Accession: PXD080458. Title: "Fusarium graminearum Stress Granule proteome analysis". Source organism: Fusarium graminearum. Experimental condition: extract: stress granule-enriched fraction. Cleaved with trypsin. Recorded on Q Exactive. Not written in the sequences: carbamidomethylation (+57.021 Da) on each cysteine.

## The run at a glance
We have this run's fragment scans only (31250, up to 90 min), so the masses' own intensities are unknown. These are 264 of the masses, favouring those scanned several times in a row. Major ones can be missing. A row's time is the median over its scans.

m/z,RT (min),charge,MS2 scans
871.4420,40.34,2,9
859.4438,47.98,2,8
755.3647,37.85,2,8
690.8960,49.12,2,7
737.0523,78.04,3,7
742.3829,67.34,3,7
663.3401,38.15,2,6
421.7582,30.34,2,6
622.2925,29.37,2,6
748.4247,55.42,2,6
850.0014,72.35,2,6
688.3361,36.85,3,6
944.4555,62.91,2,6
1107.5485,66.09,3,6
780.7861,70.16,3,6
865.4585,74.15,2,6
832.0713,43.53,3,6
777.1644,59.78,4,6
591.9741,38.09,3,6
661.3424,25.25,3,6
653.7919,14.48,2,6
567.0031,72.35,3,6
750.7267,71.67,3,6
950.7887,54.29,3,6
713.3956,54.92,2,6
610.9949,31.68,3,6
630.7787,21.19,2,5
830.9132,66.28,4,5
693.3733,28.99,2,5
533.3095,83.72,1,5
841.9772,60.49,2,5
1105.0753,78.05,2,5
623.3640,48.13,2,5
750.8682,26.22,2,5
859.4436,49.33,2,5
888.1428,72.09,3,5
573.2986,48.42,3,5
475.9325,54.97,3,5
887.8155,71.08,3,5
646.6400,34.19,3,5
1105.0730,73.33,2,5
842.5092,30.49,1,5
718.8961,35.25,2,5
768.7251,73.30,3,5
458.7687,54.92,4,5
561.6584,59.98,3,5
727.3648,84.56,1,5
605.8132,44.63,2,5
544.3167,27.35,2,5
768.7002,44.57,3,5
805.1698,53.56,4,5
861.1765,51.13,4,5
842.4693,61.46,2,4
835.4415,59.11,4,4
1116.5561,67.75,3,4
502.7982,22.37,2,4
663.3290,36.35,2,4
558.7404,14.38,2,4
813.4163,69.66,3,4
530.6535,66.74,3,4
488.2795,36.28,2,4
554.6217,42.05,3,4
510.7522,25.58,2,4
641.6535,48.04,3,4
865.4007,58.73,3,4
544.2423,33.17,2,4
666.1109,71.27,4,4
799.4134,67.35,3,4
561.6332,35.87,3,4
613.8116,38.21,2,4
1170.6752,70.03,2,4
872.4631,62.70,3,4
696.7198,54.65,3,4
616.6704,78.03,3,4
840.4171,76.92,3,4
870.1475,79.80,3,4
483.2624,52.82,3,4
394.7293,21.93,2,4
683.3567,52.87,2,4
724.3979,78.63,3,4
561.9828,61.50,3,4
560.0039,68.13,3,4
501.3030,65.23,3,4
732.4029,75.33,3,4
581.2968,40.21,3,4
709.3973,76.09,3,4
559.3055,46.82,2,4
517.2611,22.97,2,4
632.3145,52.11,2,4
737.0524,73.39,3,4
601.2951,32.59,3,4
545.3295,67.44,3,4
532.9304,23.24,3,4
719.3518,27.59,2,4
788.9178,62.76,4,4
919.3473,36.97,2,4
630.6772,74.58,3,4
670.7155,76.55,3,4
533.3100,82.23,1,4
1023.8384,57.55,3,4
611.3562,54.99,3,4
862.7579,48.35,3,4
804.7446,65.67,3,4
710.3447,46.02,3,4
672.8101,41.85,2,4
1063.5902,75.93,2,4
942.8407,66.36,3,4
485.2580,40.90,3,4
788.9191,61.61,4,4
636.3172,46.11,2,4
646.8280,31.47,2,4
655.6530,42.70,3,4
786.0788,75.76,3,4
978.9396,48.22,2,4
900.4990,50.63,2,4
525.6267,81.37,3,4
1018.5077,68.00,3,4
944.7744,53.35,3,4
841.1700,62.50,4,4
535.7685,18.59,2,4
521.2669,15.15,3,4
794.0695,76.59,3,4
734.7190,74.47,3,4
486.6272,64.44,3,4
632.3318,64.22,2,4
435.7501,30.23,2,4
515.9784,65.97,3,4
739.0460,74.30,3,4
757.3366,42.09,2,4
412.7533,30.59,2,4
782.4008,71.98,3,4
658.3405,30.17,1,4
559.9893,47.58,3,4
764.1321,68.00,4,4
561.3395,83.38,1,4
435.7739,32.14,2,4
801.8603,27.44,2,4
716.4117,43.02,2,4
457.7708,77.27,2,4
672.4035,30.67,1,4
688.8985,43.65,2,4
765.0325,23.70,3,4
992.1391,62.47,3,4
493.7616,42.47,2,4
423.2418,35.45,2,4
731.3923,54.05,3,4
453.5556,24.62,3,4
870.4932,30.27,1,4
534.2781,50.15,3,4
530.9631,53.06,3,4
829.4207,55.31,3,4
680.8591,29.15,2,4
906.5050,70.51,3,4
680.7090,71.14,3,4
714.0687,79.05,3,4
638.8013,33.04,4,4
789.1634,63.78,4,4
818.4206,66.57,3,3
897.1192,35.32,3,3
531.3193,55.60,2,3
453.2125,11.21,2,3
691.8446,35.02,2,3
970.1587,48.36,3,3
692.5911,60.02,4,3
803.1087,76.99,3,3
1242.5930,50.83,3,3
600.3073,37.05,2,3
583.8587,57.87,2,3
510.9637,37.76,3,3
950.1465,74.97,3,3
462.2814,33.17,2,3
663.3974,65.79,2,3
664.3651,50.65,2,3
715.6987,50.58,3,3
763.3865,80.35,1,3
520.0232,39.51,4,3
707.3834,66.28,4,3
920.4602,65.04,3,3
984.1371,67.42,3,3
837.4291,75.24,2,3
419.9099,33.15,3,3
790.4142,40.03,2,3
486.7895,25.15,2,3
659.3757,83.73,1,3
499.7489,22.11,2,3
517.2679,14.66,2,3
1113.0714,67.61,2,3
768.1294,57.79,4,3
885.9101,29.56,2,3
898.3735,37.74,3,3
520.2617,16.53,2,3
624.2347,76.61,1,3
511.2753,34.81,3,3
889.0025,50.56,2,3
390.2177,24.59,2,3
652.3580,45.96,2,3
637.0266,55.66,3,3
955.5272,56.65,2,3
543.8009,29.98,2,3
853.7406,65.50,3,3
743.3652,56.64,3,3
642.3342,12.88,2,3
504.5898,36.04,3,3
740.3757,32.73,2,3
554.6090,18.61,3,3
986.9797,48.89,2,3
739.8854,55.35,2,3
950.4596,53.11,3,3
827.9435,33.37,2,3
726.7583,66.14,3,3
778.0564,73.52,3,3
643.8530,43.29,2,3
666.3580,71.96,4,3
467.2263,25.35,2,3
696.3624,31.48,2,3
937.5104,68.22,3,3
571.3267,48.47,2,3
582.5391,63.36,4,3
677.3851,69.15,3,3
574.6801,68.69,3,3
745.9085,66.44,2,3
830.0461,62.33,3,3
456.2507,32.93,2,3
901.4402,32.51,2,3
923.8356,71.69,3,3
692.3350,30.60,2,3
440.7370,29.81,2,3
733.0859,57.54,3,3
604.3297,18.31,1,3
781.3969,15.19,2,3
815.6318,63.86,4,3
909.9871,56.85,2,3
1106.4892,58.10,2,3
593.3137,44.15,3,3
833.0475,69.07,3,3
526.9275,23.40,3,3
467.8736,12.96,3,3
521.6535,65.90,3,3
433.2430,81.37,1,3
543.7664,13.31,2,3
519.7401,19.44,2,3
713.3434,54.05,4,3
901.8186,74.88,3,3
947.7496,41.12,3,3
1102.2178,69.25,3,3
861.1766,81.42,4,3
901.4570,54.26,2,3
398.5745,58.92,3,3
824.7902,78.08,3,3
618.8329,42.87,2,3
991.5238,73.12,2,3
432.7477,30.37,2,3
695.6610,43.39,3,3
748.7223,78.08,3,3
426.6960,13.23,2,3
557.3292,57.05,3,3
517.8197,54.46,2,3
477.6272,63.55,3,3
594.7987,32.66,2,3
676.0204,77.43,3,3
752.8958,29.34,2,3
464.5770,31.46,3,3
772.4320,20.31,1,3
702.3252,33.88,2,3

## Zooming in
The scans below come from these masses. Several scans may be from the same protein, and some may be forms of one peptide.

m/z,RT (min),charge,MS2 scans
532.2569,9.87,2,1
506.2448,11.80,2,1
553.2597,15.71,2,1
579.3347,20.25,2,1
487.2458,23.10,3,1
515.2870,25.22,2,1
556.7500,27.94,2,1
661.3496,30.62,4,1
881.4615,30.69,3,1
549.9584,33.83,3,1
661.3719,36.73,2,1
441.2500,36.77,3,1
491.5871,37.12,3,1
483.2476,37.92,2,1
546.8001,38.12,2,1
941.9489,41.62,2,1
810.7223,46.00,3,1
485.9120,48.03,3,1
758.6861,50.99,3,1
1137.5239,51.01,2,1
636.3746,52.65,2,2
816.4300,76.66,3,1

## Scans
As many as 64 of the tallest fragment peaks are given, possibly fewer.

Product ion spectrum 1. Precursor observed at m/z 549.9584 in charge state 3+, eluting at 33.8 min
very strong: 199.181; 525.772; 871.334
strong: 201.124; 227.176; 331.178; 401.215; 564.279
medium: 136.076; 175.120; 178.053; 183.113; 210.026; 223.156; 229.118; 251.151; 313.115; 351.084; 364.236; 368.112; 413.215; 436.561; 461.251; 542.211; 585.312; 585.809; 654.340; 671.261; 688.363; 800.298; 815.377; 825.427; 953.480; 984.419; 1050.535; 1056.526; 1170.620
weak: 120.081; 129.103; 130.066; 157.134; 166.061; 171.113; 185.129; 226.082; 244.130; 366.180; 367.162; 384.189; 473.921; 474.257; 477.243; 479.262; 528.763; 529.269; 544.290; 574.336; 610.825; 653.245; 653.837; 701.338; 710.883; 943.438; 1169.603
Peaks accounted for: 175.120 is y_1 +R, 401.215 is y_3 +PE, 564.279 is y_4 +Y, 701.338 is y_5 +H, 815.377 is y_6 +N, 943.438 is y_7 +Q, 1056.526 is y_8 +L, 528.763 is y_8(2+), 1169.603 is y_9 +I, 585.312 is y_9(2+), 653.837 is y_10(2+) +H, 473.921 is y_11(3+) +L, 229.118 is b_2 +EV, 479.262 is b_4 +LH, 384.189 is y_3-NH3, 461.251 is b_4-H2O, 574.336 is b_5-H2O, 201.124 is a_2, 544.290 is precursor-NH3(3+), 364.236 is internal-LHI, 136.076 is Imm-Y, 474.257 is y_11(3+) iso1, 529.269 is y_8(2+) iso1, 585.809 is y_9(2+) iso1, 654.340 is y_10(2+) iso1
Ranking: {"EVLHILQNHYPER": 0.99}
Source protein: CRAL-TRIO domain-containing protein (FUG_LOCUS18532, A0A2H3GPC8, Gibberella zeae)

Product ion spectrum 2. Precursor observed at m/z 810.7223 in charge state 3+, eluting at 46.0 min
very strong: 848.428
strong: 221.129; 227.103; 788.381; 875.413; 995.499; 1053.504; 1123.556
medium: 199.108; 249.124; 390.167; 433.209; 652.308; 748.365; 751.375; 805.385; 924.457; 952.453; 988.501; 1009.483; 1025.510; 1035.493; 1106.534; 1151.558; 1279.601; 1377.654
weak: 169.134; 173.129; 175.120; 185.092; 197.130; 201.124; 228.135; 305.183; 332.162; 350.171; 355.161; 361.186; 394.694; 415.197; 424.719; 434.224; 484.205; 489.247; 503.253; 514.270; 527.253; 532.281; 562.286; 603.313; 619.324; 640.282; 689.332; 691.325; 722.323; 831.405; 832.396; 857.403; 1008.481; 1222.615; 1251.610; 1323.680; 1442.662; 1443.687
Peaks accounted for: 305.183 is y_3 +TGK, 434.224 is y_4 +E, 562.286 is y_5 +Q, 691.325 is y_6 +E, 788.381 is y_7 +P, 394.694 is y_7(2+), 875.413 is y_8 +S, 988.501 is y_9 +I, 1151.558 is y_10 +Y, 1377.654 is y_12 +PE, 689.332 is y_12(2+), 619.324 is b_5, 748.365 is b_6 +E, 805.385 is b_7 +G, 952.453 is b_8 +F, 1053.504 is b_9 +T, 527.253 is b_9(2+), 1279.601 is b_11 +PE, 1442.662 is b_12 +Y, 857.403 is y_8-H2O, 1035.493 is b_9-H2O, 924.457 is a_8, 1025.510 is a_9, 1251.610 is a_11, 173.129 is internal-IS-CO, 185.092 is internal-SP, 199.108 is internal-TP, 201.124 is internal-IS, 221.129 is internal-FT-CO, 227.103 is internal-PE, 249.124 is internal-FT, 355.161 is internal-PEQ, 390.167 is internal-PEY, 484.205 is internal-PEQE, 503.253 is internal-PEYI
Ranking: {"REYGLEGFTPEYISPEQETGK": 0.99}
Source protein: CRAL-TRIO domain-containing protein (FUG_LOCUS18532, A0A2H3GPC8, Gibberella zeae)

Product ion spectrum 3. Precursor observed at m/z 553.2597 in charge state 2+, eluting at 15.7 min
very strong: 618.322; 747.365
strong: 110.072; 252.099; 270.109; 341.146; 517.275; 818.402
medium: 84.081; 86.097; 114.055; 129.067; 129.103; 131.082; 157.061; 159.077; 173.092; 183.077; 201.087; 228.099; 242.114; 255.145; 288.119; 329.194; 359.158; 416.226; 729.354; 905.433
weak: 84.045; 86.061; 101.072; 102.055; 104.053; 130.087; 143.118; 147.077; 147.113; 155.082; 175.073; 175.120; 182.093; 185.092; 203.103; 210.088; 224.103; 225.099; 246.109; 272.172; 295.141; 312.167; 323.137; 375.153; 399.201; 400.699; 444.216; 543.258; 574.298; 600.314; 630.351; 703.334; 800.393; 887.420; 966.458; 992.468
Peaks accounted for: 175.120 is y_1 +R, 272.172 is y_2 +P, 329.194 is y_3 +G, 416.226 is y_4 +S, 517.275 is y_5 +T, 618.322 is y_6 +T, 747.365 is y_7 +E, 818.402 is y_8 +A, 905.433 is y_9 +S, 992.468 is y_10 +S, 114.055 is b_1 +[Acetyl]-A, 201.087 is b_2 +S, 288.119 is b_3 +S, 359.158 is b_4 +A, 255.145 is y_2-NH3, 312.167 is y_3-NH3, 399.201 is y_4-NH3, 600.314 is y_6-H2O, 729.354 is y_7-H2O, 800.393 is y_8-H2O, 400.699 is y_8-H2O(2+), 887.420 is y_9-H2O, 444.216 is y_9-H2O(2+), 183.077 is b_2-H2O, 270.109 is b_3-H2O, 341.146 is b_4-H2O, 86.061 is a_1, 173.092 is a_2, 131.082 is internal-SA-CO, 147.077 is internal-SS-CO, 155.082 is internal-GP, 157.061 is internal-SS-H2O, 159.077 is internal-SA, 175.073 is internal-SS, 185.092 is internal-TT-H2O, 203.103 is internal-TT, 224.103 is internal-SGP-H2O, 228.099 is internal-SSA-H2O, 242.114 is internal-SGP, 246.109 is internal-SSA, 375.153 is internal-SSAE, 84.045 is Imm-E-H2O, 102.055 is Imm-E
Ranking: {"[Acetyl]-ASSAETTSGPR": 0.99}
Source protein: CRAL-TRIO domain-containing protein (FUG_LOCUS18532, A0A2H3GPC8, Gibberella zeae)

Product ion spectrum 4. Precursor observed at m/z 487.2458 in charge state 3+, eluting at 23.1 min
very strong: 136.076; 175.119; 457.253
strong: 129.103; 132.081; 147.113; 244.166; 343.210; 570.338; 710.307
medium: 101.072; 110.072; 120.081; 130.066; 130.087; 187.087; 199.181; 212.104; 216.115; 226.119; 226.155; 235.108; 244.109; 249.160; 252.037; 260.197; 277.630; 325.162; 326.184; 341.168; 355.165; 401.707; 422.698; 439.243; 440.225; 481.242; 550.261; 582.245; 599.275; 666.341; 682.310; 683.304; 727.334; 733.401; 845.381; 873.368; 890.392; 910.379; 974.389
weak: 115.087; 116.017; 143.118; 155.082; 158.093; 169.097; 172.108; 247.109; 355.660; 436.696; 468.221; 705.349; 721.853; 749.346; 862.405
Peaks accounted for: 175.119 is y_1 +R, 343.210 is y_3 +PA, 172.108 is y_3(2+), 457.253 is y_4 +N, 570.338 is y_5 +L, 733.401 is y_6 +Y, 666.341 is y_11(2+), 439.243 is b_4, 599.275 is b_5 +C, 727.334 is b_6 +Q, 890.392 is b_7 +Y, 326.184 is y_3-NH3, 440.225 is y_4-NH3, 325.162 is b_3-NH3, 582.245 is b_5-NH3, 710.307 is b_6-NH3, 355.165 is b_6-H2O(2+), 355.660 is b_6-NH3(2+), 873.368 is b_7-NH3, 436.696 is b_7-H2O(2+), 550.261 is b_9-H2O(2+), 101.072 is a_1, 158.093 is a_2, 862.405 is a_7, 481.242 is precursor-H2O(3+), 169.097 is internal-PA, 212.104 is internal-NP, 136.076 is Imm-Y
Ranking: {"QGRPCQYLNPAR": 0.99}
Source protein: CRAL-TRIO domain-containing protein (FUG_LOCUS18532, A0A2H3GPC8, Gibberella zeae)

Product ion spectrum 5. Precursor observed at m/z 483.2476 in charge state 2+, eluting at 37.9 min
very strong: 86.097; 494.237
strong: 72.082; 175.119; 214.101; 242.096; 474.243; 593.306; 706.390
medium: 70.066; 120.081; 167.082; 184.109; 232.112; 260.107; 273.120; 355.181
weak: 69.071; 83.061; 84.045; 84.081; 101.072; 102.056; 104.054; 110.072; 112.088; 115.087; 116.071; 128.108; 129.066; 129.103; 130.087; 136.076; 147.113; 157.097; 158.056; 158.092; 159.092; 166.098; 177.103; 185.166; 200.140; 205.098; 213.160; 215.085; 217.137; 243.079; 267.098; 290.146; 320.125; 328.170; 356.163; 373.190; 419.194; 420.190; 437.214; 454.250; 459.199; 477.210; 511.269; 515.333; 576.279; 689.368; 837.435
Peaks accounted for: 175.119 is y_1 +R, 290.146 is y_2 +D, 437.214 is y_3 +F, 494.237 is y_4 +G, 593.306 is y_5 +V, 706.390 is y_6 +I, 837.435 is y_7 +M, 260.107 is b_2 +QM, 373.190 is b_3 +I, 158.092 is y_1-NH3, 273.120 is y_2-NH3, 420.190 is y_3-NH3, 477.210 is y_4-NH3, 576.279 is y_5-NH3, 689.368 is y_6-NH3, 242.096 is b_2-H2O, 243.079 is b_2-NH3, 355.181 is b_3-H2O, 356.163 is b_3-NH3, 454.250 is b_4-H2O, 511.269 is b_5-H2O, 101.072 is a_1, 232.112 is a_2, 474.243 is precursor-H2O(2+), 129.103 is internal-VG-CO, 157.097 is internal-VG, 177.103 is internal-GF-CO, 185.166 is internal-IV-CO, 205.098 is internal-GF, 213.160 is internal-IV, 320.125 is internal-GFD, 419.194 is internal-VGFD, 72.082 is Imm-V, 84.045 is Imm-Q-NH3, 86.097 is Imm-L/I, 104.054 is Imm-M, 112.088 is Imm-R-NH3, 120.081 is Imm-F
Ranking: {"QMIVGFDR": 0.99}
Source protein: CRAL-TRIO domain-containing protein (FUG_LOCUS18532, A0A2H3GPC8, Gibberella zeae)

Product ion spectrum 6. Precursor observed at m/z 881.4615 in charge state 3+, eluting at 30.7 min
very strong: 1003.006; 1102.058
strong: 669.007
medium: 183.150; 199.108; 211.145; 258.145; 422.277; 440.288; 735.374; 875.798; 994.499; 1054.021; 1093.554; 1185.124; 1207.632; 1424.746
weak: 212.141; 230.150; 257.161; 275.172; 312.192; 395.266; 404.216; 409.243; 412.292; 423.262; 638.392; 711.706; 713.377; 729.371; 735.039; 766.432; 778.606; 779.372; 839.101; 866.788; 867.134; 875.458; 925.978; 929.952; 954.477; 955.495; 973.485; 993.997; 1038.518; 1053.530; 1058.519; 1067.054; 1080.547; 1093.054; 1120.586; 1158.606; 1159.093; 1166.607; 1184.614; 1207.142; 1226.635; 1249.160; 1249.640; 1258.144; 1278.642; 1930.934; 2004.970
Peaks accounted for: 275.172 is y_2 +QK, 404.216 is y_3 +E, 973.485 is y_8, 1226.635 is y_10 +PR, 1424.746 is y_12 +PT, 925.978 is y_16(2+), 954.477 is y_17(2+) +G, 1003.006 is y_18(2+) +P, 1053.530 is y_19(2+) +T, 1102.058 is y_20(2+) +P, 1158.606 is y_21(2+) +I, 1207.142 is y_22(2+) +P, 230.150 is b_2 +KT, 440.288 is b_4 +PI, 638.392 is b_6 +PT, 1184.614 is b_22(2+), 257.161 is y_2-H2O, 258.145 is y_2-NH3, 729.371 is y_6-H2O, 993.997 is y_18-H2O(2+), 994.499 is y_18-NH3(2+), 1093.054 is y_20-H2O(2+), 1093.554 is y_20-NH3(2+), 212.141 is b_2-H2O, 422.277 is b_4-H2O, 423.262 is b_4-NH3, 412.292 is a_4, 875.458 is precursor-H2O(3+), 875.798 is precursor-NH3(3+), 183.150 is internal-PI-CO, 199.108 is internal-TP, 211.145 is internal-PI, 312.192 is internal-TPI, 409.243 is internal-TPIP, 1185.124 is b_22(2+) iso1
Ranking: {"KTPIPTPGPNSQPTPRPELTEEQK": 0.99}
Source protein: CRAL-TRIO domain-containing protein (FUG_LOCUS18532, A0A2H3GPC8, Gibberella zeae)

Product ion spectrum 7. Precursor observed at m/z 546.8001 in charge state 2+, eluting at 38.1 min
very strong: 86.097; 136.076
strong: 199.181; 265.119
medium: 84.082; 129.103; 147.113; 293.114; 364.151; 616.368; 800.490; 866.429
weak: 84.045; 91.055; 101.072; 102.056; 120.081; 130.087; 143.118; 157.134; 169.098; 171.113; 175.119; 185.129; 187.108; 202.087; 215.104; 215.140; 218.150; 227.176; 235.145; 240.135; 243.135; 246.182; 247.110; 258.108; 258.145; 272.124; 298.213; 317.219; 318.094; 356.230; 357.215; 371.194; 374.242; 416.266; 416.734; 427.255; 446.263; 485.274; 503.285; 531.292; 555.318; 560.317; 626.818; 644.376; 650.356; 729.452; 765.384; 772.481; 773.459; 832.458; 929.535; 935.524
Peaks accounted for: 147.113 is y_1 +K, 246.182 is y_2 +V, 374.242 is y_3 +Q, 503.285 is y_4 +E, 616.368 is y_5 +L, 729.452 is y_6 +L, 800.490 is y_7 +A, 929.535 is y_8 +E, 293.114 is b_2 +YE, 364.151 is b_3 +A, 129.103 is y_1-H2O, 130.087 is y_1-NH3, 356.230 is y_3-H2O, 357.215 is y_3-NH3, 485.274 is y_4-H2O, 265.119 is a_2, 157.134 is internal-AL-CO, 185.129 is internal-AL, 199.181 is internal-LL-CO, 215.140 is internal-LE-CO, 227.176 is internal-LL, 243.135 is internal-LE, 258.108 is internal-EQ, 298.213 is internal-ALL, 371.194 is internal-LEQ, 427.255 is internal-EALL, 84.045 is Imm-E-H2O, 84.082 is Imm-K-NH3, 86.097 is Imm-L/I, 101.072 is Imm-Q, 102.056 is Imm-E, 136.076 is Imm-Y
Ranking: {"YEALLEQVK": 0.99}
Source protein: CRAL-TRIO domain-containing protein (FUG_LOCUS18532, A0A2H3GPC8, Gibberella zeae)

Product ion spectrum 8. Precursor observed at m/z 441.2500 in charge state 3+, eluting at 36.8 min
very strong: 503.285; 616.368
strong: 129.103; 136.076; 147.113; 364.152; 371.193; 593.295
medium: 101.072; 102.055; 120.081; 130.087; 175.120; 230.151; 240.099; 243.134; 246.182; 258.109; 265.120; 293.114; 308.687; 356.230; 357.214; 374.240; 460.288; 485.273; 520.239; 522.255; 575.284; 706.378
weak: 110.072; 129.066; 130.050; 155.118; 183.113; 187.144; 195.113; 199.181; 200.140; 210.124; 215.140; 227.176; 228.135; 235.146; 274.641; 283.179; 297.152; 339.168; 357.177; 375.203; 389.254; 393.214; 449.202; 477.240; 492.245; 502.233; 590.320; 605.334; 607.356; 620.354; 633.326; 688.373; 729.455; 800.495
Compared with scan 7, the neutral mass is about 229.14 Da heavier. Shared peaks include that scan's y_1, y_2, y_3, y_4, y_5, y_6 and y_7. Moved by the same mass: scan 7's b_2 to 522.255 (b_4 here), b_3 to 593.295 (b_5 here).
Peaks accounted for: 147.113 is y_1 +K, 246.182 is y_2 +V, 374.240 is y_3 +Q, 503.285 is y_4 +E, 616.368 is y_5 +L, 308.687 is y_5(2+), 729.455 is y_6 +L, 800.495 is y_7 +A, 230.151 is b_2 +TK, 393.214 is b_3 +Y, 522.255 is b_4 +E, 593.295 is b_5 +A, 297.152 is b_5(2+), 706.378 is b_6 +L, 129.103 is y_1-H2O, 130.087 is y_1-NH3, 356.230 is y_3-H2O, 357.214 is y_3-NH3, 485.273 is y_4-H2O, 375.203 is b_3-H2O, 575.284 is b_5-H2O, 688.373 is b_6-H2O, 199.181 is internal-LL-CO, 200.140 is internal-QV-CO, 215.140 is internal-LE-CO, 227.176 is internal-LL, 228.135 is internal-QV, 240.099 is internal-EQ-H2O, 243.134 is internal-LE, 258.109 is internal-EQ, 265.120 is internal-YE-CO, 293.114 is internal-YE, 339.168 is internal-EQV-H2O, 357.177 is internal-EQV, 364.152 is internal-YEA, 371.193 is internal-LEQ, 492.245 is internal-KYEA, 101.072 is Imm-Q, 102.055 is Imm-E, 136.076 is Imm-Y
Ranking: {"TKYEALLEQVK": 0.99}
Source protein: CRAL-TRIO domain-containing protein (FUG_LOCUS18532, A0A2H3GPC8, Gibberella zeae)

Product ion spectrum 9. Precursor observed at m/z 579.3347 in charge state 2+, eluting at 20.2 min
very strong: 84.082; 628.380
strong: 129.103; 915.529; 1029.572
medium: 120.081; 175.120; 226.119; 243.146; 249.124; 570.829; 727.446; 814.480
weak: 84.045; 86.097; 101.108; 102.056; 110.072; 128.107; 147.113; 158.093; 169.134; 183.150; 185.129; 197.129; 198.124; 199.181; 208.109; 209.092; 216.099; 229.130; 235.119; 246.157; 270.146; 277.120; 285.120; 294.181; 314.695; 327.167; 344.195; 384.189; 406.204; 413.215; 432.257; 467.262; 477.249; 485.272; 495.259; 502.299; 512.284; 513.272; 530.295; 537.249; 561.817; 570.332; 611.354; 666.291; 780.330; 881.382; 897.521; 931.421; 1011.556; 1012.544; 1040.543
Peaks accounted for: 175.120 is y_1 +R, 246.157 is y_2 +A, 432.257 is y_4 +SV, 628.380 is y_6 +PV, 314.695 is y_6(2+), 727.446 is y_7 +V, 814.480 is y_8 +S, 915.529 is y_9 +T, 1029.572 is y_10 +N, 243.146 is b_2 +KN, 344.195 is b_3 +T, 530.295 is b_5 +SV, 158.093 is y_1-NH3, 229.130 is y_2-NH3, 611.354 is y_6-NH3, 897.521 is y_9-H2O, 1011.556 is y_10-H2O, 1012.544 is y_10-NH3, 226.119 is b_2-NH3, 327.167 is b_3-NH3, 413.215 is b_4-H2O, 512.284 is b_5-H2O, 513.272 is b_5-NH3, 101.108 is a_1, 502.299 is a_5, 570.332 is precursor-H2O(2+), 570.829 is precursor-NH3(2+), 169.134 is internal-VP-CO, 197.129 is internal-VP, 216.099 is internal-NT, 84.082 is Imm-K-NH3
Ranking: {"KNTSVPVSVAR": 0.99}
Source protein: CRAL-TRIO domain-containing protein (FUG_LOCUS18532, A0A2H3GPC8, Gibberella zeae)

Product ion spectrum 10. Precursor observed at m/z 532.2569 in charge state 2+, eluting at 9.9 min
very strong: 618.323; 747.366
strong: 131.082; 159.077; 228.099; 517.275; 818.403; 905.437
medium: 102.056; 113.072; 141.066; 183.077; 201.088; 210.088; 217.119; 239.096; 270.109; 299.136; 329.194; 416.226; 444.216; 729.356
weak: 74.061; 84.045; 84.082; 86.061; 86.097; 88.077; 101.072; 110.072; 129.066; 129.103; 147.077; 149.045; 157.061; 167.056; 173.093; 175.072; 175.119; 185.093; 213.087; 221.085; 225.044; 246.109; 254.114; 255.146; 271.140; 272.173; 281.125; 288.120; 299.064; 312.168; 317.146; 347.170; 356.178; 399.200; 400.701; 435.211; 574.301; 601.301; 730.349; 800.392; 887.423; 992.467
Compared with scan 3, the neutral mass is about 42.01 Da lighter. Shared peaks include that scan's y_3, y_4, y_5, y_6, y_7, y_8, y_9 and y_10. Shifted by that mass: that scan's b_2 to 159.077, b_3 to 246.109, b_4 to 317.146.
Peaks accounted for: 175.119 is y_1 +R, 272.173 is y_2 +P, 329.194 is y_3 +G, 416.226 is y_4 +S, 517.275 is y_5 +T, 618.323 is y_6 +T, 747.366 is y_7 +E, 818.403 is y_8 +A, 905.437 is y_9 +S, 992.467 is y_10 +S, 159.077 is b_2 +AS, 246.109 is b_3 +S, 317.146 is b_4 +A, 255.146 is y_2-NH3, 312.168 is y_3-NH3, 399.200 is y_4-NH3, 601.301 is y_6-NH3, 729.356 is y_7-H2O, 800.392 is y_8-H2O, 400.701 is y_8-H2O(2+), 887.423 is y_9-H2O, 444.216 is y_9-H2O(2+), 141.066 is b_2-H2O, 228.099 is b_3-H2O, 299.136 is b_4-H2O, 131.082 is a_2, 147.077 is internal-SS-CO, 157.061 is internal-SS-H2O, 173.093 is internal-AE-CO, 175.072 is internal-SS, 183.077 is internal-AE-H2O, 201.088 is internal-AE, 270.109 is internal-SAE-H2O, 288.120 is internal-SAE, 74.061 is Imm-T, 84.045 is Imm-E-H2O, 102.056 is Imm-E
Ranking: {"ASSAETTSGPR": 0.99}
Source protein: CRAL-TRIO domain-containing protein (FUG_LOCUS18532, A0A2H3GPC8, Gibberella zeae)

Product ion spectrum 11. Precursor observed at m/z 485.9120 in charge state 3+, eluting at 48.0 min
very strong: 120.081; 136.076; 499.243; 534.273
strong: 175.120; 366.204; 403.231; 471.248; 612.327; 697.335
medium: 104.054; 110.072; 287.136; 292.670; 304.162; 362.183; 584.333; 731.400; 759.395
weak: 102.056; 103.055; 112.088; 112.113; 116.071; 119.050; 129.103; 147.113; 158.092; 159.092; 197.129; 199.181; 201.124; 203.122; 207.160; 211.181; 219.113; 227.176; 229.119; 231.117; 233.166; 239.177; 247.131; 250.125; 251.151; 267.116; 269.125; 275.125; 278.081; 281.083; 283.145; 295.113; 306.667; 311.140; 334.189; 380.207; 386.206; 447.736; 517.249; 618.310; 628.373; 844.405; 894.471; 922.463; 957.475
Peaks accounted for: 175.120 is y_1 +R, 304.162 is y_2 +E, 403.231 is y_3 +V, 534.273 is y_4 +M, 697.335 is y_5 +Y, 844.405 is y_6 +F, 362.183 is b_3 +[Gln->pyro-Glu]-QLH, 499.243 is b_4 +H, 250.125 is b_4(2+), 612.327 is b_5 +L, 306.667 is b_5(2+), 759.395 is b_6 +F, 922.463 is b_7 +Y, 158.092 is y_1-NH3, 287.136 is y_2-NH3, 386.206 is y_3-NH3, 517.249 is y_4-NH3, 197.129 is a_2, 334.189 is a_3, 471.248 is a_4, 584.333 is a_5, 731.400 is a_6, 201.124 is internal-VE-CO, 203.122 is internal-MV-CO, 229.119 is internal-VE, 231.117 is internal-MV, 247.131 is internal-HH-CO, 251.151 is internal-LH, 267.116 is internal-YM-CO, 275.125 is internal-HH, 283.145 is internal-FY-CO, 295.113 is internal-YM, 311.140 is internal-FY, 102.056 is Imm-E, 104.054 is Imm-M, 110.072 is Imm-H, 112.088 is Imm-R-NH3, 120.081 is Imm-F, 136.076 is Imm-Y
Ranking: {"[Gln->pyro-Glu]-QLHHLFYMVER": 0.99}
Source protein: CRAL-TRIO domain-containing protein (FUG_LOCUS18532, A0A2H3GPC8, Gibberella zeae)

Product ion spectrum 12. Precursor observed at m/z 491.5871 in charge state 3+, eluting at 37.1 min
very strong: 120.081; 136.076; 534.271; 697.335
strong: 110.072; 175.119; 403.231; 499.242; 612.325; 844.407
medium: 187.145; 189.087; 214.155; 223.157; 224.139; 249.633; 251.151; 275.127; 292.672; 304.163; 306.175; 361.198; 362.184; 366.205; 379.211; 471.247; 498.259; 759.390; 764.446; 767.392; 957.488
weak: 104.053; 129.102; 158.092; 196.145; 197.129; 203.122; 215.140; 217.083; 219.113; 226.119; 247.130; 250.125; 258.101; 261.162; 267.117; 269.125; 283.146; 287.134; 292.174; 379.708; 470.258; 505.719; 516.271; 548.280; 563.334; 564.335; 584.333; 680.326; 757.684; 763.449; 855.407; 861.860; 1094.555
Compared with scan 11, this peptide measures about 17.03 Da heavier. Shared peaks include that scan's y_1, y_2, y_3, y_4, y_5 and y_6. Shifted by that mass: that scan's b_3 to 379.211, b_4 to 516.271.
Peaks accounted for: 175.119 is y_1 +R, 304.163 is y_2 +E, 403.231 is y_3 +V, 534.271 is y_4 +M, 697.335 is y_5 +Y, 844.407 is y_6 +F, 957.488 is y_7 +L, 1094.555 is y_8 +H, 379.211 is b_3 +QLH, 516.271 is b_4 +H, 158.092 is y_1-NH3, 287.134 is y_2-NH3, 224.139 is b_2-H2O, 361.198 is b_3-H2O, 362.184 is b_3-NH3, 498.259 is b_4-H2O, 499.242 is b_4-NH3, 249.633 is b_4-H2O(2+), 250.125 is b_4-NH3(2+), 612.325 is b_5-NH3, 306.175 is b_5-H2O(2+), 759.390 is b_6-NH3, 379.708 is b_6-H2O(2+), 214.155 is a_2, 223.157 is internal-LH-CO, 247.130 is internal-HH-CO, 251.151 is internal-LH, 261.162 is internal-LF, 275.127 is internal-HH, 104.053 is Imm-M, 110.072 is Imm-H, 120.081 is Imm-F, 136.076 is Imm-Y
Ranking: {"QLHHLFYMVER": 0.99}
Source protein: CRAL-TRIO domain-containing protein (FUG_LOCUS18532, A0A2H3GPC8, Gibberella zeae)

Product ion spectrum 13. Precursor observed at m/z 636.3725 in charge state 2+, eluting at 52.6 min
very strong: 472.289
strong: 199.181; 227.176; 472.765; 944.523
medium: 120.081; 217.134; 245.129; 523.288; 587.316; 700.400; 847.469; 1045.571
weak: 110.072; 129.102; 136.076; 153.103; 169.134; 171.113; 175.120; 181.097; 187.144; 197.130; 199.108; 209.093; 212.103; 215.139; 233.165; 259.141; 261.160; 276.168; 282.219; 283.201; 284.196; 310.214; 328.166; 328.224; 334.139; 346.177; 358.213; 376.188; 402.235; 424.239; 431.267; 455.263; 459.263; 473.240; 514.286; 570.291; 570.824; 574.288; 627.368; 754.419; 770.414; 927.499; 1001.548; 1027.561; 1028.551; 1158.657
Peaks accounted for: 175.120 is y_1 +R, 276.168 is y_2 +T, 472.289 is y_4 +PV, 587.316 is y_5 +D, 700.400 is y_6 +I, 847.469 is y_7 +F, 424.239 is y_7(2+), 944.523 is y_8 +P, 472.765 is y_8(2+), 1045.571 is y_9 +T, 523.288 is y_9(2+), 1158.657 is y_10 +I, 227.176 is b_2 +II, 328.224 is b_3 +T, 259.141 is y_2-NH3, 358.213 is y_3-NH3, 455.263 is y_4-NH3, 570.291 is y_5-NH3, 927.499 is y_8-NH3, 1027.561 is y_9-H2O, 1028.551 is y_9-NH3, 514.286 is y_9-H2O(2+), 570.824 is y_10-H2O(2+), 310.214 is b_3-H2O, 199.181 is a_2, 627.368 is precursor-H2O(2+), 169.134 is internal-PV-CO, 171.113 is internal-TP-CO, 181.097 is internal-TP-H2O, 187.144 is internal-IT-CO, 197.130 is internal-PV, 199.108 is internal-TP, 215.139 is internal-IT, 217.134 is internal-PF-CO, 233.165 is internal-FI-CO, 245.129 is internal-PF, 261.160 is internal-FI, 328.166 is internal-TPF-H2O, 346.177 is internal-TPF, 376.188 is internal-FID, 459.263 is internal-ITPF, 473.240 is internal-PFID, 120.081 is Imm-F
Ranking: {"IITPFIDPVTR": 0.99}
Source protein: CRAL-TRIO domain-containing protein (FUG_LOCUS18532, A0A2H3GPC8, Gibberella zeae)

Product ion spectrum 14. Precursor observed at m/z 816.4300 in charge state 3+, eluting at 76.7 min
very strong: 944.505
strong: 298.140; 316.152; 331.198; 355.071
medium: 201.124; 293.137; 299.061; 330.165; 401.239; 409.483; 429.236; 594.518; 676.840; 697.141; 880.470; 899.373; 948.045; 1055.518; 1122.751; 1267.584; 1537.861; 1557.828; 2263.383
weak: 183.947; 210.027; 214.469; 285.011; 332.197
Peaks accounted for: 331.198 is y_3 +PSK, 944.505 is y_17(2+), 201.124 is b_2 +VT, 316.152 is b_3 +D, 429.236 is b_4 +L, 298.140 is b_3-H2O, 401.239 is a_4, 330.165 is internal-TDL
Ranking: {"VTDLMPPGVEMLSLMINFKPSK": 0.60, "none of these": 0.40}
Source protein: CRAL-TRIO domain-containing protein (FUG_LOCUS18532, A0A2H3GPC8, Gibberella zeae), if the peptide is right

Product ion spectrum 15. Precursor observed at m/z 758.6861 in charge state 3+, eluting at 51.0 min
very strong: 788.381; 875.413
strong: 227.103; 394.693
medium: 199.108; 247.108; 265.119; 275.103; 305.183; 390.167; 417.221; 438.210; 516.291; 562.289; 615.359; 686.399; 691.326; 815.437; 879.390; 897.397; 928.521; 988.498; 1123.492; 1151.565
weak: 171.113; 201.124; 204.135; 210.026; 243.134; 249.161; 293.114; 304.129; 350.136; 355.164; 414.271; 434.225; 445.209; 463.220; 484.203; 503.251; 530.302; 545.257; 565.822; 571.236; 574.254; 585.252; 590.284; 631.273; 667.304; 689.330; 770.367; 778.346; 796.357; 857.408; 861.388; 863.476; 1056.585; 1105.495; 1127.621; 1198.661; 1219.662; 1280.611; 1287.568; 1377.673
Relative to scan 2, the neutral mass is about 156.11 Da lighter. Recurring here: that scan's y_6, y_7, y_7(2+), y_8, y_9, y_10, y_12 and y_12(2+). Shifted by that mass: that scan's b_5 to 463.220 (b_4 here), b_8 to 796.357 (b_7 here), b_9 to 897.397 (b_8 here), b_11 to 1123.492 (b_10 here).
Peaks accounted for: 204.135 is y_2 +GK, 305.183 is y_3 +T, 434.225 is y_4 +E, 562.289 is y_5 +Q, 691.326 is y_6 +E, 788.381 is y_7 +P, 394.693 is y_7(2+), 875.413 is y_8 +S, 438.210 is y_8(2+), 988.498 is y_9 +I, 1151.565 is y_10 +Y, 1280.611 is y_11 +E, 1377.673 is y_12 +P, 689.330 is y_12(2+), 293.114 is b_2 +EY, 350.136 is b_3 +G, 463.220 is b_4 +L, 796.357 is b_7 +EGF, 897.397 is b_8 +T, 1123.492 is b_10 +PE, 545.257 is y_5-NH3, 770.367 is y_7-H2O, 857.408 is y_8-H2O, 275.103 is b_2-H2O, 445.209 is b_4-H2O, 574.254 is b_5-H2O, 631.273 is b_6-H2O, 778.346 is b_7-H2O, 879.390 is b_8-H2O, 1105.495 is b_10-H2O, 265.119 is a_2, 171.113 is internal-GL, 199.108 is internal-TP, 201.124 is internal-IS, 227.103 is internal-PE, 243.134 is internal-LE, 355.164 is internal-PEQ, 390.167 is internal-PEY, 484.203 is internal-PEQE, 503.251 is internal-PEYI, 585.252 is internal-PEQET, 590.284 is internal-PEYIS
Ranking: {"EYGLEGFTPEYISPEQETGK": 0.99}
Source protein: CRAL-TRIO domain-containing protein (FUG_LOCUS18532, A0A2H3GPC8, Gibberella zeae)

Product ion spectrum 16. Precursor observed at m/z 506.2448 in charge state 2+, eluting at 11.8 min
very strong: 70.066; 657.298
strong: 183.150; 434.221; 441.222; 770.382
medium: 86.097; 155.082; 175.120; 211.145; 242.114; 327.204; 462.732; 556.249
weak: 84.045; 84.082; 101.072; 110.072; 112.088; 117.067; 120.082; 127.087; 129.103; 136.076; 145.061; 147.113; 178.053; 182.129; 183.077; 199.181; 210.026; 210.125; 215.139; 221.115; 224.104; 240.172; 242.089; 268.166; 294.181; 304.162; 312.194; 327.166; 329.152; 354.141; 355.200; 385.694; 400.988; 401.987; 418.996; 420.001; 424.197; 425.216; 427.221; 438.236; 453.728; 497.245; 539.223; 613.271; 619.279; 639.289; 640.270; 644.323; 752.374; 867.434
Peaks accounted for: 175.120 is y_1 +R, 304.162 is y_2 +E, 441.222 is y_3 +H, 556.249 is y_4 +D, 657.298 is y_5 +T, 329.152 is y_5(2+), 770.382 is y_6 +I, 385.694 is y_6(2+), 867.434 is y_7 +P, 434.221 is y_7(2+), 462.732 is y_8(2+) +G, 145.061 is b_2 +SG, 242.114 is b_3 +P, 355.200 is b_4 +I, 424.197 is y_3-NH3, 539.223 is y_4-NH3, 639.289 is y_5-H2O, 640.270 is y_5-NH3, 752.374 is y_6-H2O, 425.216 is y_7-H2O(2+), 453.728 is y_8-H2O(2+), 224.104 is b_3-H2O, 438.236 is b_5-H2O, 117.067 is a_2, 327.204 is a_4, 497.245 is precursor-H2O(2+), 127.087 is internal-GP-CO, 155.082 is internal-GP, 183.150 is internal-PI-CO, 211.145 is internal-PI, 215.139 is internal-IT, 268.166 is internal-GPI, 294.181 is internal-PIT-H2O, 312.194 is internal-PIT, 354.141 is internal-TDH, 427.221 is internal-PITD, 70.066 is Imm-P, 84.045 is Imm-E-H2O, 86.097 is Imm-L/I, 110.072 is Imm-H, 112.088 is Imm-R-NH3
Ranking: {"SGPITDHER": 0.99}
Source protein: CRAL-TRIO domain-containing protein (FUG_LOCUS18532, A0A2H3GPC8, Gibberella zeae)

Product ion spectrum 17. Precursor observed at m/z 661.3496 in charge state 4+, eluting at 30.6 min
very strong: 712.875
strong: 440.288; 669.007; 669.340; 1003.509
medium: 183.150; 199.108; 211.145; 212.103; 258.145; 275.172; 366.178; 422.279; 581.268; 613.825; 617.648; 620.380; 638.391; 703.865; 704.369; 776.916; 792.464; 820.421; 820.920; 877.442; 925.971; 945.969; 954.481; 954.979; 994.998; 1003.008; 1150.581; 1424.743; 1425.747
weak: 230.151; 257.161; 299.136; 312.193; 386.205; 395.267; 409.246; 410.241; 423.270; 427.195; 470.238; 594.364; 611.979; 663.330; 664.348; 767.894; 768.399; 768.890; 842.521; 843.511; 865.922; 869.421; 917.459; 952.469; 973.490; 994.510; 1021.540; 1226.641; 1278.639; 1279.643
The same neutral mass as scan 6, at another charge and at about the same time. The peaks in common include that scan's b_6, y_2, y_8, y_10, y_12, y_16(2+), y_17(2+) and y_18(2+).
Peaks accounted for: 275.172 is y_2 +QK, 973.490 is y_8, 1226.641 is y_10 +PR, 613.825 is y_10(2+), 664.348 is y_11(2+) +T, 1424.743 is y_12 +P, 712.875 is y_12(2+), 820.421 is y_14(2+) +SQ, 877.442 is y_15(2+) +N, 925.971 is y_16(2+) +P, 617.648 is y_16(3+), 954.481 is y_17(2+) +G, 1003.008 is y_18(2+) +P, 669.007 is y_18(3+), 230.151 is b_2 +KT, 440.288 is b_4 +PI, 638.391 is b_6 +PT, 792.464 is b_8 +PG, 257.161 is y_2-H2O, 258.145 is y_2-NH3, 386.205 is y_3-H2O, 703.865 is y_12-H2O(2+), 767.894 is y_13-H2O(2+), 917.459 is y_16-NH3(2+), 945.969 is y_17-NH3(2+), 422.279 is b_4-H2O, 620.380 is b_6-H2O, 183.150 is internal-PI-CO, 199.108 is internal-TP, 211.145 is internal-PI, 212.103 is internal-PN, 299.136 is internal-PNS, 312.193 is internal-TPI, 366.178 is internal-PGPN, 409.246 is internal-TPIP, 427.195 is internal-PNSQ, 581.268 is internal-PGPNSQ, 669.340 is y_18(3+) iso1, 704.369 is y_12-H2O(2+) iso1, 768.399 is y_13-H2O(2+) iso1, 820.920 is y_14(2+) iso1, 954.979 is y_17(2+) iso1, 1003.509 is y_18(2+) iso1, 1425.747 is y_12 iso1
Ranking: {"KTPIPTPGPNSQPTPRPELTEEQK": 0.99}
Source protein: CRAL-TRIO domain-containing protein (FUG_LOCUS18532, A0A2H3GPC8, Gibberella zeae)

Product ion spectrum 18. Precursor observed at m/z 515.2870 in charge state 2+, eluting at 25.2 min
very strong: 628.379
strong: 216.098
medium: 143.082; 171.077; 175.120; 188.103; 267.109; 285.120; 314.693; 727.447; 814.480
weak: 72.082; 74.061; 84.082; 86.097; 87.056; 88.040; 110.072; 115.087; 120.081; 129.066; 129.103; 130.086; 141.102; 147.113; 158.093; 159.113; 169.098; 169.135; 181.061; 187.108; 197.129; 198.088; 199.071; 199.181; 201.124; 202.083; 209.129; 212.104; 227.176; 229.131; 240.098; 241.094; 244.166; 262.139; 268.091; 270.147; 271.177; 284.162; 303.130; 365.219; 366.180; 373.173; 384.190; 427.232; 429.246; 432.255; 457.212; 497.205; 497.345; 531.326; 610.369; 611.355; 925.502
Compared with scan 9, this peptide measures about 128.10 Da lighter. Recurring here: scan 9's y_1, y_4, y_6, y_6(2+), y_7 and y_8. Shifted by that mass: that scan's b_3 to 216.098 (b_2 here).
Peaks accounted for: 175.120 is y_1 +R, 432.255 is y_4 +SVA, 531.326 is y_5 +V, 628.379 is y_6 +P, 314.693 is y_6(2+), 727.447 is y_7 +V, 814.480 is y_8 +S, 216.098 is b_2 +NT, 303.130 is b_3 +S, 158.093 is y_1-NH3, 229.131 is y_2-NH3, 610.369 is y_6-H2O, 611.355 is y_6-NH3, 198.088 is b_2-H2O, 199.071 is b_2-NH3, 285.120 is b_3-H2O, 384.190 is b_4-H2O, 87.056 is a_1, 188.103 is a_2, 159.113 is internal-SV-CO, 169.098 is internal-SV-H2O, 169.135 is internal-VP-CO, 187.108 is internal-SV, 197.129 is internal-VP, 284.162 is internal-SVP, 72.082 is Imm-V, 74.061 is Imm-T
Ranking: {"NTSVPVSVAR": 0.99}
Source protein: CRAL-TRIO domain-containing protein (FUG_LOCUS18532, A0A2H3GPC8, Gibberella zeae)

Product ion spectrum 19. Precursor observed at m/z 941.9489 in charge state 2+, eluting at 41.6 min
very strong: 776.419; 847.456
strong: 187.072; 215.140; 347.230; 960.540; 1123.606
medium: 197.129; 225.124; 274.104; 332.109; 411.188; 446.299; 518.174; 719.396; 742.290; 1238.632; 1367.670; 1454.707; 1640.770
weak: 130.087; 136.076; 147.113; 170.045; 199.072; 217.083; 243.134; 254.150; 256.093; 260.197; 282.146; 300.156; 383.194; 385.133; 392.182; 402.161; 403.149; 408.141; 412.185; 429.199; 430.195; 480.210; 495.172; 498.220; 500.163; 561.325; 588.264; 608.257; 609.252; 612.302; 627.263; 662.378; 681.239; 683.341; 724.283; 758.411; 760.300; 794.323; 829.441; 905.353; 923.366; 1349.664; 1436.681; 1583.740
Peaks accounted for: 147.113 is y_1 +K, 260.197 is y_2 +I, 347.230 is y_3 +S, 446.299 is y_4 +V, 561.325 is y_5 +D, 662.378 is y_6 +T, 719.396 is y_7 +G, 776.419 is y_8 +G, 847.456 is y_9 +A, 960.540 is y_10 +L, 1123.606 is y_11 +Y, 1238.632 is y_12 +D, 1367.670 is y_13 +E, 1454.707 is y_14 +S, 1583.740 is y_15 +E, 1640.770 is y_16 +G, 243.134 is b_2 +EI, 300.156 is b_3 +G, 429.199 is b_4 +E, 760.300 is b_7 +SED, 923.366 is b_8 +Y, 130.087 is y_1-NH3, 758.411 is y_8-H2O, 829.441 is y_9-H2O, 1349.664 is y_13-H2O, 1436.681 is y_14-H2O, 225.124 is b_2-H2O, 282.146 is b_3-H2O, 411.188 is b_4-H2O, 498.220 is b_5-H2O, 627.263 is b_6-H2O, 742.290 is b_7-H2O, 905.353 is b_8-H2O, 215.140 is a_2, 187.072 is internal-GE, 199.072 is internal-ES-H2O, 217.083 is internal-ES, 256.093 is internal-GES-H2O, 274.104 is internal-GES, 332.109 is internal-SED, 392.182 is internal-DYL, 403.149 is internal-GESE, 408.141 is internal-EDY, 495.172 is internal-SEDY, 136.076 is Imm-Y
Ranking: {"EIGESEDYLAGGTDVSIK": 0.99}
Source protein: CRAL-TRIO domain-containing protein (FUG_LOCUS18532, A0A2H3GPC8, Gibberella zeae)

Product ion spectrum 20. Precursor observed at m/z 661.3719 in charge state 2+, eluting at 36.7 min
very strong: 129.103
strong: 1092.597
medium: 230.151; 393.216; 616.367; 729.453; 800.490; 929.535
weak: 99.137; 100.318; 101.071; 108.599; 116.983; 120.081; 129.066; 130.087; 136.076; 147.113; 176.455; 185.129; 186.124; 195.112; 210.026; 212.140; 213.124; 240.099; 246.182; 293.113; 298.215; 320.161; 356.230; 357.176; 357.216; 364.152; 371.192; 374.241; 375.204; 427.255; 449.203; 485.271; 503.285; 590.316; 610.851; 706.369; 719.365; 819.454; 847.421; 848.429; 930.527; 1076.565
The same neutral mass as scan 8, in a different charge state and at about the same time. Recurring here: scan 8's b_3, y_1, y_2, y_3, y_4, y_5, y_6 and y_7.
Peaks accounted for: 147.113 is y_1 +K, 246.182 is y_2 +V, 374.241 is y_3 +Q, 503.285 is y_4 +E, 616.367 is y_5 +L, 729.453 is y_6 +L, 800.490 is y_7 +A, 929.535 is y_8 +E, 1092.597 is y_9 +Y, 610.851 is y_10(2+) +K, 230.151 is b_2 +TK, 393.216 is b_3 +Y, 1076.565 is b_9, 129.103 is y_1-H2O, 130.087 is y_1-NH3, 356.230 is y_3-H2O, 357.216 is y_3-NH3, 485.271 is y_4-H2O, 212.140 is b_2-H2O, 213.124 is b_2-NH3, 375.204 is b_3-H2O, 185.129 is internal-AL, 293.113 is internal-YE, 298.215 is internal-ALL, 357.176 is internal-EQV, 364.152 is internal-YEA, 371.192 is internal-LEQ, 427.255 is internal-EALL, 101.071 is Imm-Q, 136.076 is Imm-Y
Ranking: {"TKYEALLEQVK": 0.99}
Source protein: CRAL-TRIO domain-containing protein (FUG_LOCUS18532, A0A2H3GPC8, Gibberella zeae)

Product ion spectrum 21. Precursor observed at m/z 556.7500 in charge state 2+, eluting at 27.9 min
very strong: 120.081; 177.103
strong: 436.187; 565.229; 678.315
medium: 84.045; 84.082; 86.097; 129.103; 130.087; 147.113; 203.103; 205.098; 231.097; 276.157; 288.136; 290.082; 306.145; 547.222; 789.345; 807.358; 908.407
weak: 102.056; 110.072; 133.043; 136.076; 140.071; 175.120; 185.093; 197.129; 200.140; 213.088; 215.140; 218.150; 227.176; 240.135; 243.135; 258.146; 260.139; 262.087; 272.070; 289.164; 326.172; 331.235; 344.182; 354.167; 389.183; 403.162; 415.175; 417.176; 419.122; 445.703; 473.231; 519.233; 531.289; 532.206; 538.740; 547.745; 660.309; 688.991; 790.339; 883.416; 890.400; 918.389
Peaks accounted for: 147.113 is y_1 +K, 276.157 is y_2 +E, 436.187 is y_3 +C, 565.229 is y_4 +E, 678.315 is y_5 +I, 807.358 is y_6 +E, 908.407 is y_7 +T, 205.098 is b_2 +GF, 306.145 is b_3 +T, 129.103 is y_1-H2O, 130.087 is y_1-NH3, 258.146 is y_2-H2O, 547.222 is y_4-H2O, 660.309 is y_5-H2O, 789.345 is y_6-H2O, 890.400 is y_7-H2O, 445.703 is y_7-H2O(2+), 519.233 is y_8-H2O(2+), 288.136 is b_3-H2O, 417.176 is b_4-H2O, 177.103 is a_2, 547.745 is precursor-H2O(2+), 203.103 is internal-TE-CO, 213.088 is internal-TE-H2O, 215.140 is internal-EI-CO, 231.097 is internal-TE, 243.135 is internal-EI, 262.087 is internal-EC-CO, 272.070 is internal-EC-H2O, 290.082 is internal-EC, 326.172 is internal-TEI-H2O, 344.182 is internal-TEI, 403.162 is internal-IEC, 419.122 is internal-ECE, 532.206 is internal-EIEC, 84.045 is Imm-E-H2O, 84.082 is Imm-K-NH3, 86.097 is Imm-L/I, 102.056 is Imm-E, 120.081 is Imm-F, 133.043 is Imm-C(cam)
Ranking: {"GFTEIECEK": 0.99}
Source protein: CRAL-TRIO domain-containing protein (FUG_LOCUS18532, A0A2H3GPC8, Gibberella zeae)

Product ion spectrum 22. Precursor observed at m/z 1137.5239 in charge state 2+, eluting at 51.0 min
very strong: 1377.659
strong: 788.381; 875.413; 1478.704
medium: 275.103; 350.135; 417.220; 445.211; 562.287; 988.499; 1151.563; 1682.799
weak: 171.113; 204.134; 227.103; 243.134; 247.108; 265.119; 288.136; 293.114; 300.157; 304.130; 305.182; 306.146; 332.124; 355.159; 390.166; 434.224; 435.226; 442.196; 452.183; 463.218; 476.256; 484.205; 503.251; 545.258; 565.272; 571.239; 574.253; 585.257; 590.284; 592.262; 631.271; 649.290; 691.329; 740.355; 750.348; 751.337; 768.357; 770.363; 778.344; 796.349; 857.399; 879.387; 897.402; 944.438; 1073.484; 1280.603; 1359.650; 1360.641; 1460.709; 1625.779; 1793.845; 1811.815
Same neutral mass as scan 15, in a different charge state and at about the same time. Recurring here: that scan's y_5, y_6, y_7, y_8, y_9, y_10, y_11 and y_12.
Peaks accounted for: 204.134 is y_2 +GK, 305.182 is y_3 +T, 434.224 is y_4 +E, 562.287 is y_5 +Q, 691.329 is y_6 +E, 788.381 is y_7 +P, 875.413 is y_8 +S, 988.499 is y_9 +I, 1151.563 is y_10 +Y, 1280.603 is y_11 +E, 1377.659 is y_12 +P, 1478.704 is y_13 +T, 1625.779 is y_14 +F, 1682.799 is y_15 +G, 293.114 is b_2 +EY, 350.135 is b_3 +G, 463.218 is b_4 +L, 592.262 is b_5 +E, 649.290 is b_6 +G, 796.349 is b_7 +F, 897.402 is b_8 +T, 545.258 is y_5-NH3, 770.363 is y_7-H2O, 857.399 is y_8-H2O, 1359.650 is y_12-H2O, 1360.641 is y_12-NH3, 1460.709 is y_13-H2O, 1793.845 is y_16-H2O, 275.103 is b_2-H2O, 332.124 is b_3-H2O, 445.211 is b_4-H2O, 574.253 is b_5-H2O, 631.271 is b_6-H2O, 778.344 is b_7-H2O, 879.387 is b_8-H2O, 265.119 is a_2, 435.226 is a_4, 768.357 is a_7, 171.113 is internal-GL, 227.103 is internal-PE, 243.134 is internal-LE, 288.136 is internal-GFT-H2O, 300.157 is internal-GLE, 306.146 is internal-GFT, 355.159 is internal-PEQ, 390.166 is internal-PEY, 442.196 is internal-SPEQ, 484.205 is internal-PEQE, 503.251 is internal-PEYI, 585.257 is internal-PEQET, 590.284 is internal-PEYIS
Ranking: {"EYGLEGFTPEYISPEQETGK": 0.99}
Source protein: CRAL-TRIO domain-containing protein (FUG_LOCUS18532, A0A2H3GPC8, Gibberella zeae)

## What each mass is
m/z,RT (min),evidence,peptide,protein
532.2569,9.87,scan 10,ASSAETTSGPR,CRAL-TRIO domain-containing protein (A0A2H3GPC8)
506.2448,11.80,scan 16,SGPITDHER,CRAL-TRIO domain-containing protein (A0A2H3GPC8)
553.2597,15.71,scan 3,[Acetyl]-ASSAETTSGPR,CRAL-TRIO domain-containing protein (A0A2H3GPC8)
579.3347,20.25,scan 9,KNTSVPVSVAR,CRAL-TRIO domain-containing protein (A0A2H3GPC8)
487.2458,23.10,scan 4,QGRPCQYLNPAR,CRAL-TRIO domain-containing protein (A0A2H3GPC8)
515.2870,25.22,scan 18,NTSVPVSVAR,CRAL-TRIO domain-containing protein (A0A2H3GPC8)
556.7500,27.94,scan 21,GFTEIECEK,CRAL-TRIO domain-containing protein (A0A2H3GPC8)
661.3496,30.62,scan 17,KTPIPTPGPNSQPTPRPELTEEQK,CRAL-TRIO domain-containing protein (A0A2H3GPC8)
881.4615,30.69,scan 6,KTPIPTPGPNSQPTPRPELTEEQK,CRAL-TRIO domain-containing protein (A0A2H3GPC8)
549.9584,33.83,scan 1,EVLHILQNHYPER,CRAL-TRIO domain-containing protein (A0A2H3GPC8)
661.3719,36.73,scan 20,TKYEALLEQVK,CRAL-TRIO domain-containing protein (A0A2H3GPC8)
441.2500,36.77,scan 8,TKYEALLEQVK,CRAL-TRIO domain-containing protein (A0A2H3GPC8)
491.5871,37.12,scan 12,QLHHLFYMVER,CRAL-TRIO domain-containing protein (A0A2H3GPC8)
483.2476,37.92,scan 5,QMIVGFDR,CRAL-TRIO domain-containing protein (A0A2H3GPC8)
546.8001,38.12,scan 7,YEALLEQVK,CRAL-TRIO domain-containing protein (A0A2H3GPC8)
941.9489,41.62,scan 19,EIGESEDYLAGGTDVSIK,CRAL-TRIO domain-containing protein (A0A2H3GPC8)
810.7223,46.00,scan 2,REYGLEGFTPEYISPEQETGK,CRAL-TRIO domain-containing protein (A0A2H3GPC8)
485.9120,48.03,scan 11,[Gln->pyro-Glu]-QLHHLFYMVER,CRAL-TRIO domain-containing protein (A0A2H3GPC8)
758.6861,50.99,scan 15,EYGLEGFTPEYISPEQETGK,CRAL-TRIO domain-containing protein (A0A2H3GPC8)
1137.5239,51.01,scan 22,EYGLEGFTPEYISPEQETGK,CRAL-TRIO domain-containing protein (A0A2H3GPC8)
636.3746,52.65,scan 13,IITPFIDPVTR,CRAL-TRIO domain-containing protein (A0A2H3GPC8)
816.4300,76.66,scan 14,VTDLMPPGVEMLSLMINFKPSK (uncertain),"CRAL-TRIO domain-containing protein (A0A2H3GPC8), if the peptide is right"

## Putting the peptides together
- Scans 1, 2, 3, 4, 5, 6, 7, 8, 9, 10, 11, 12, 13, 15, 16, 17, 18, 19, 20, 21 and 22: 16 peptides of CRAL-TRIO domain-containing protein (FUG_LOCUS18532, A0A2H3GPC8, Gibberella zeae). These scans cover residues 2-56, 64-72, 106-146, 155-165, 190-213, 232-242 and 303-320 of its 350 residues. Scan 14 may belong here too.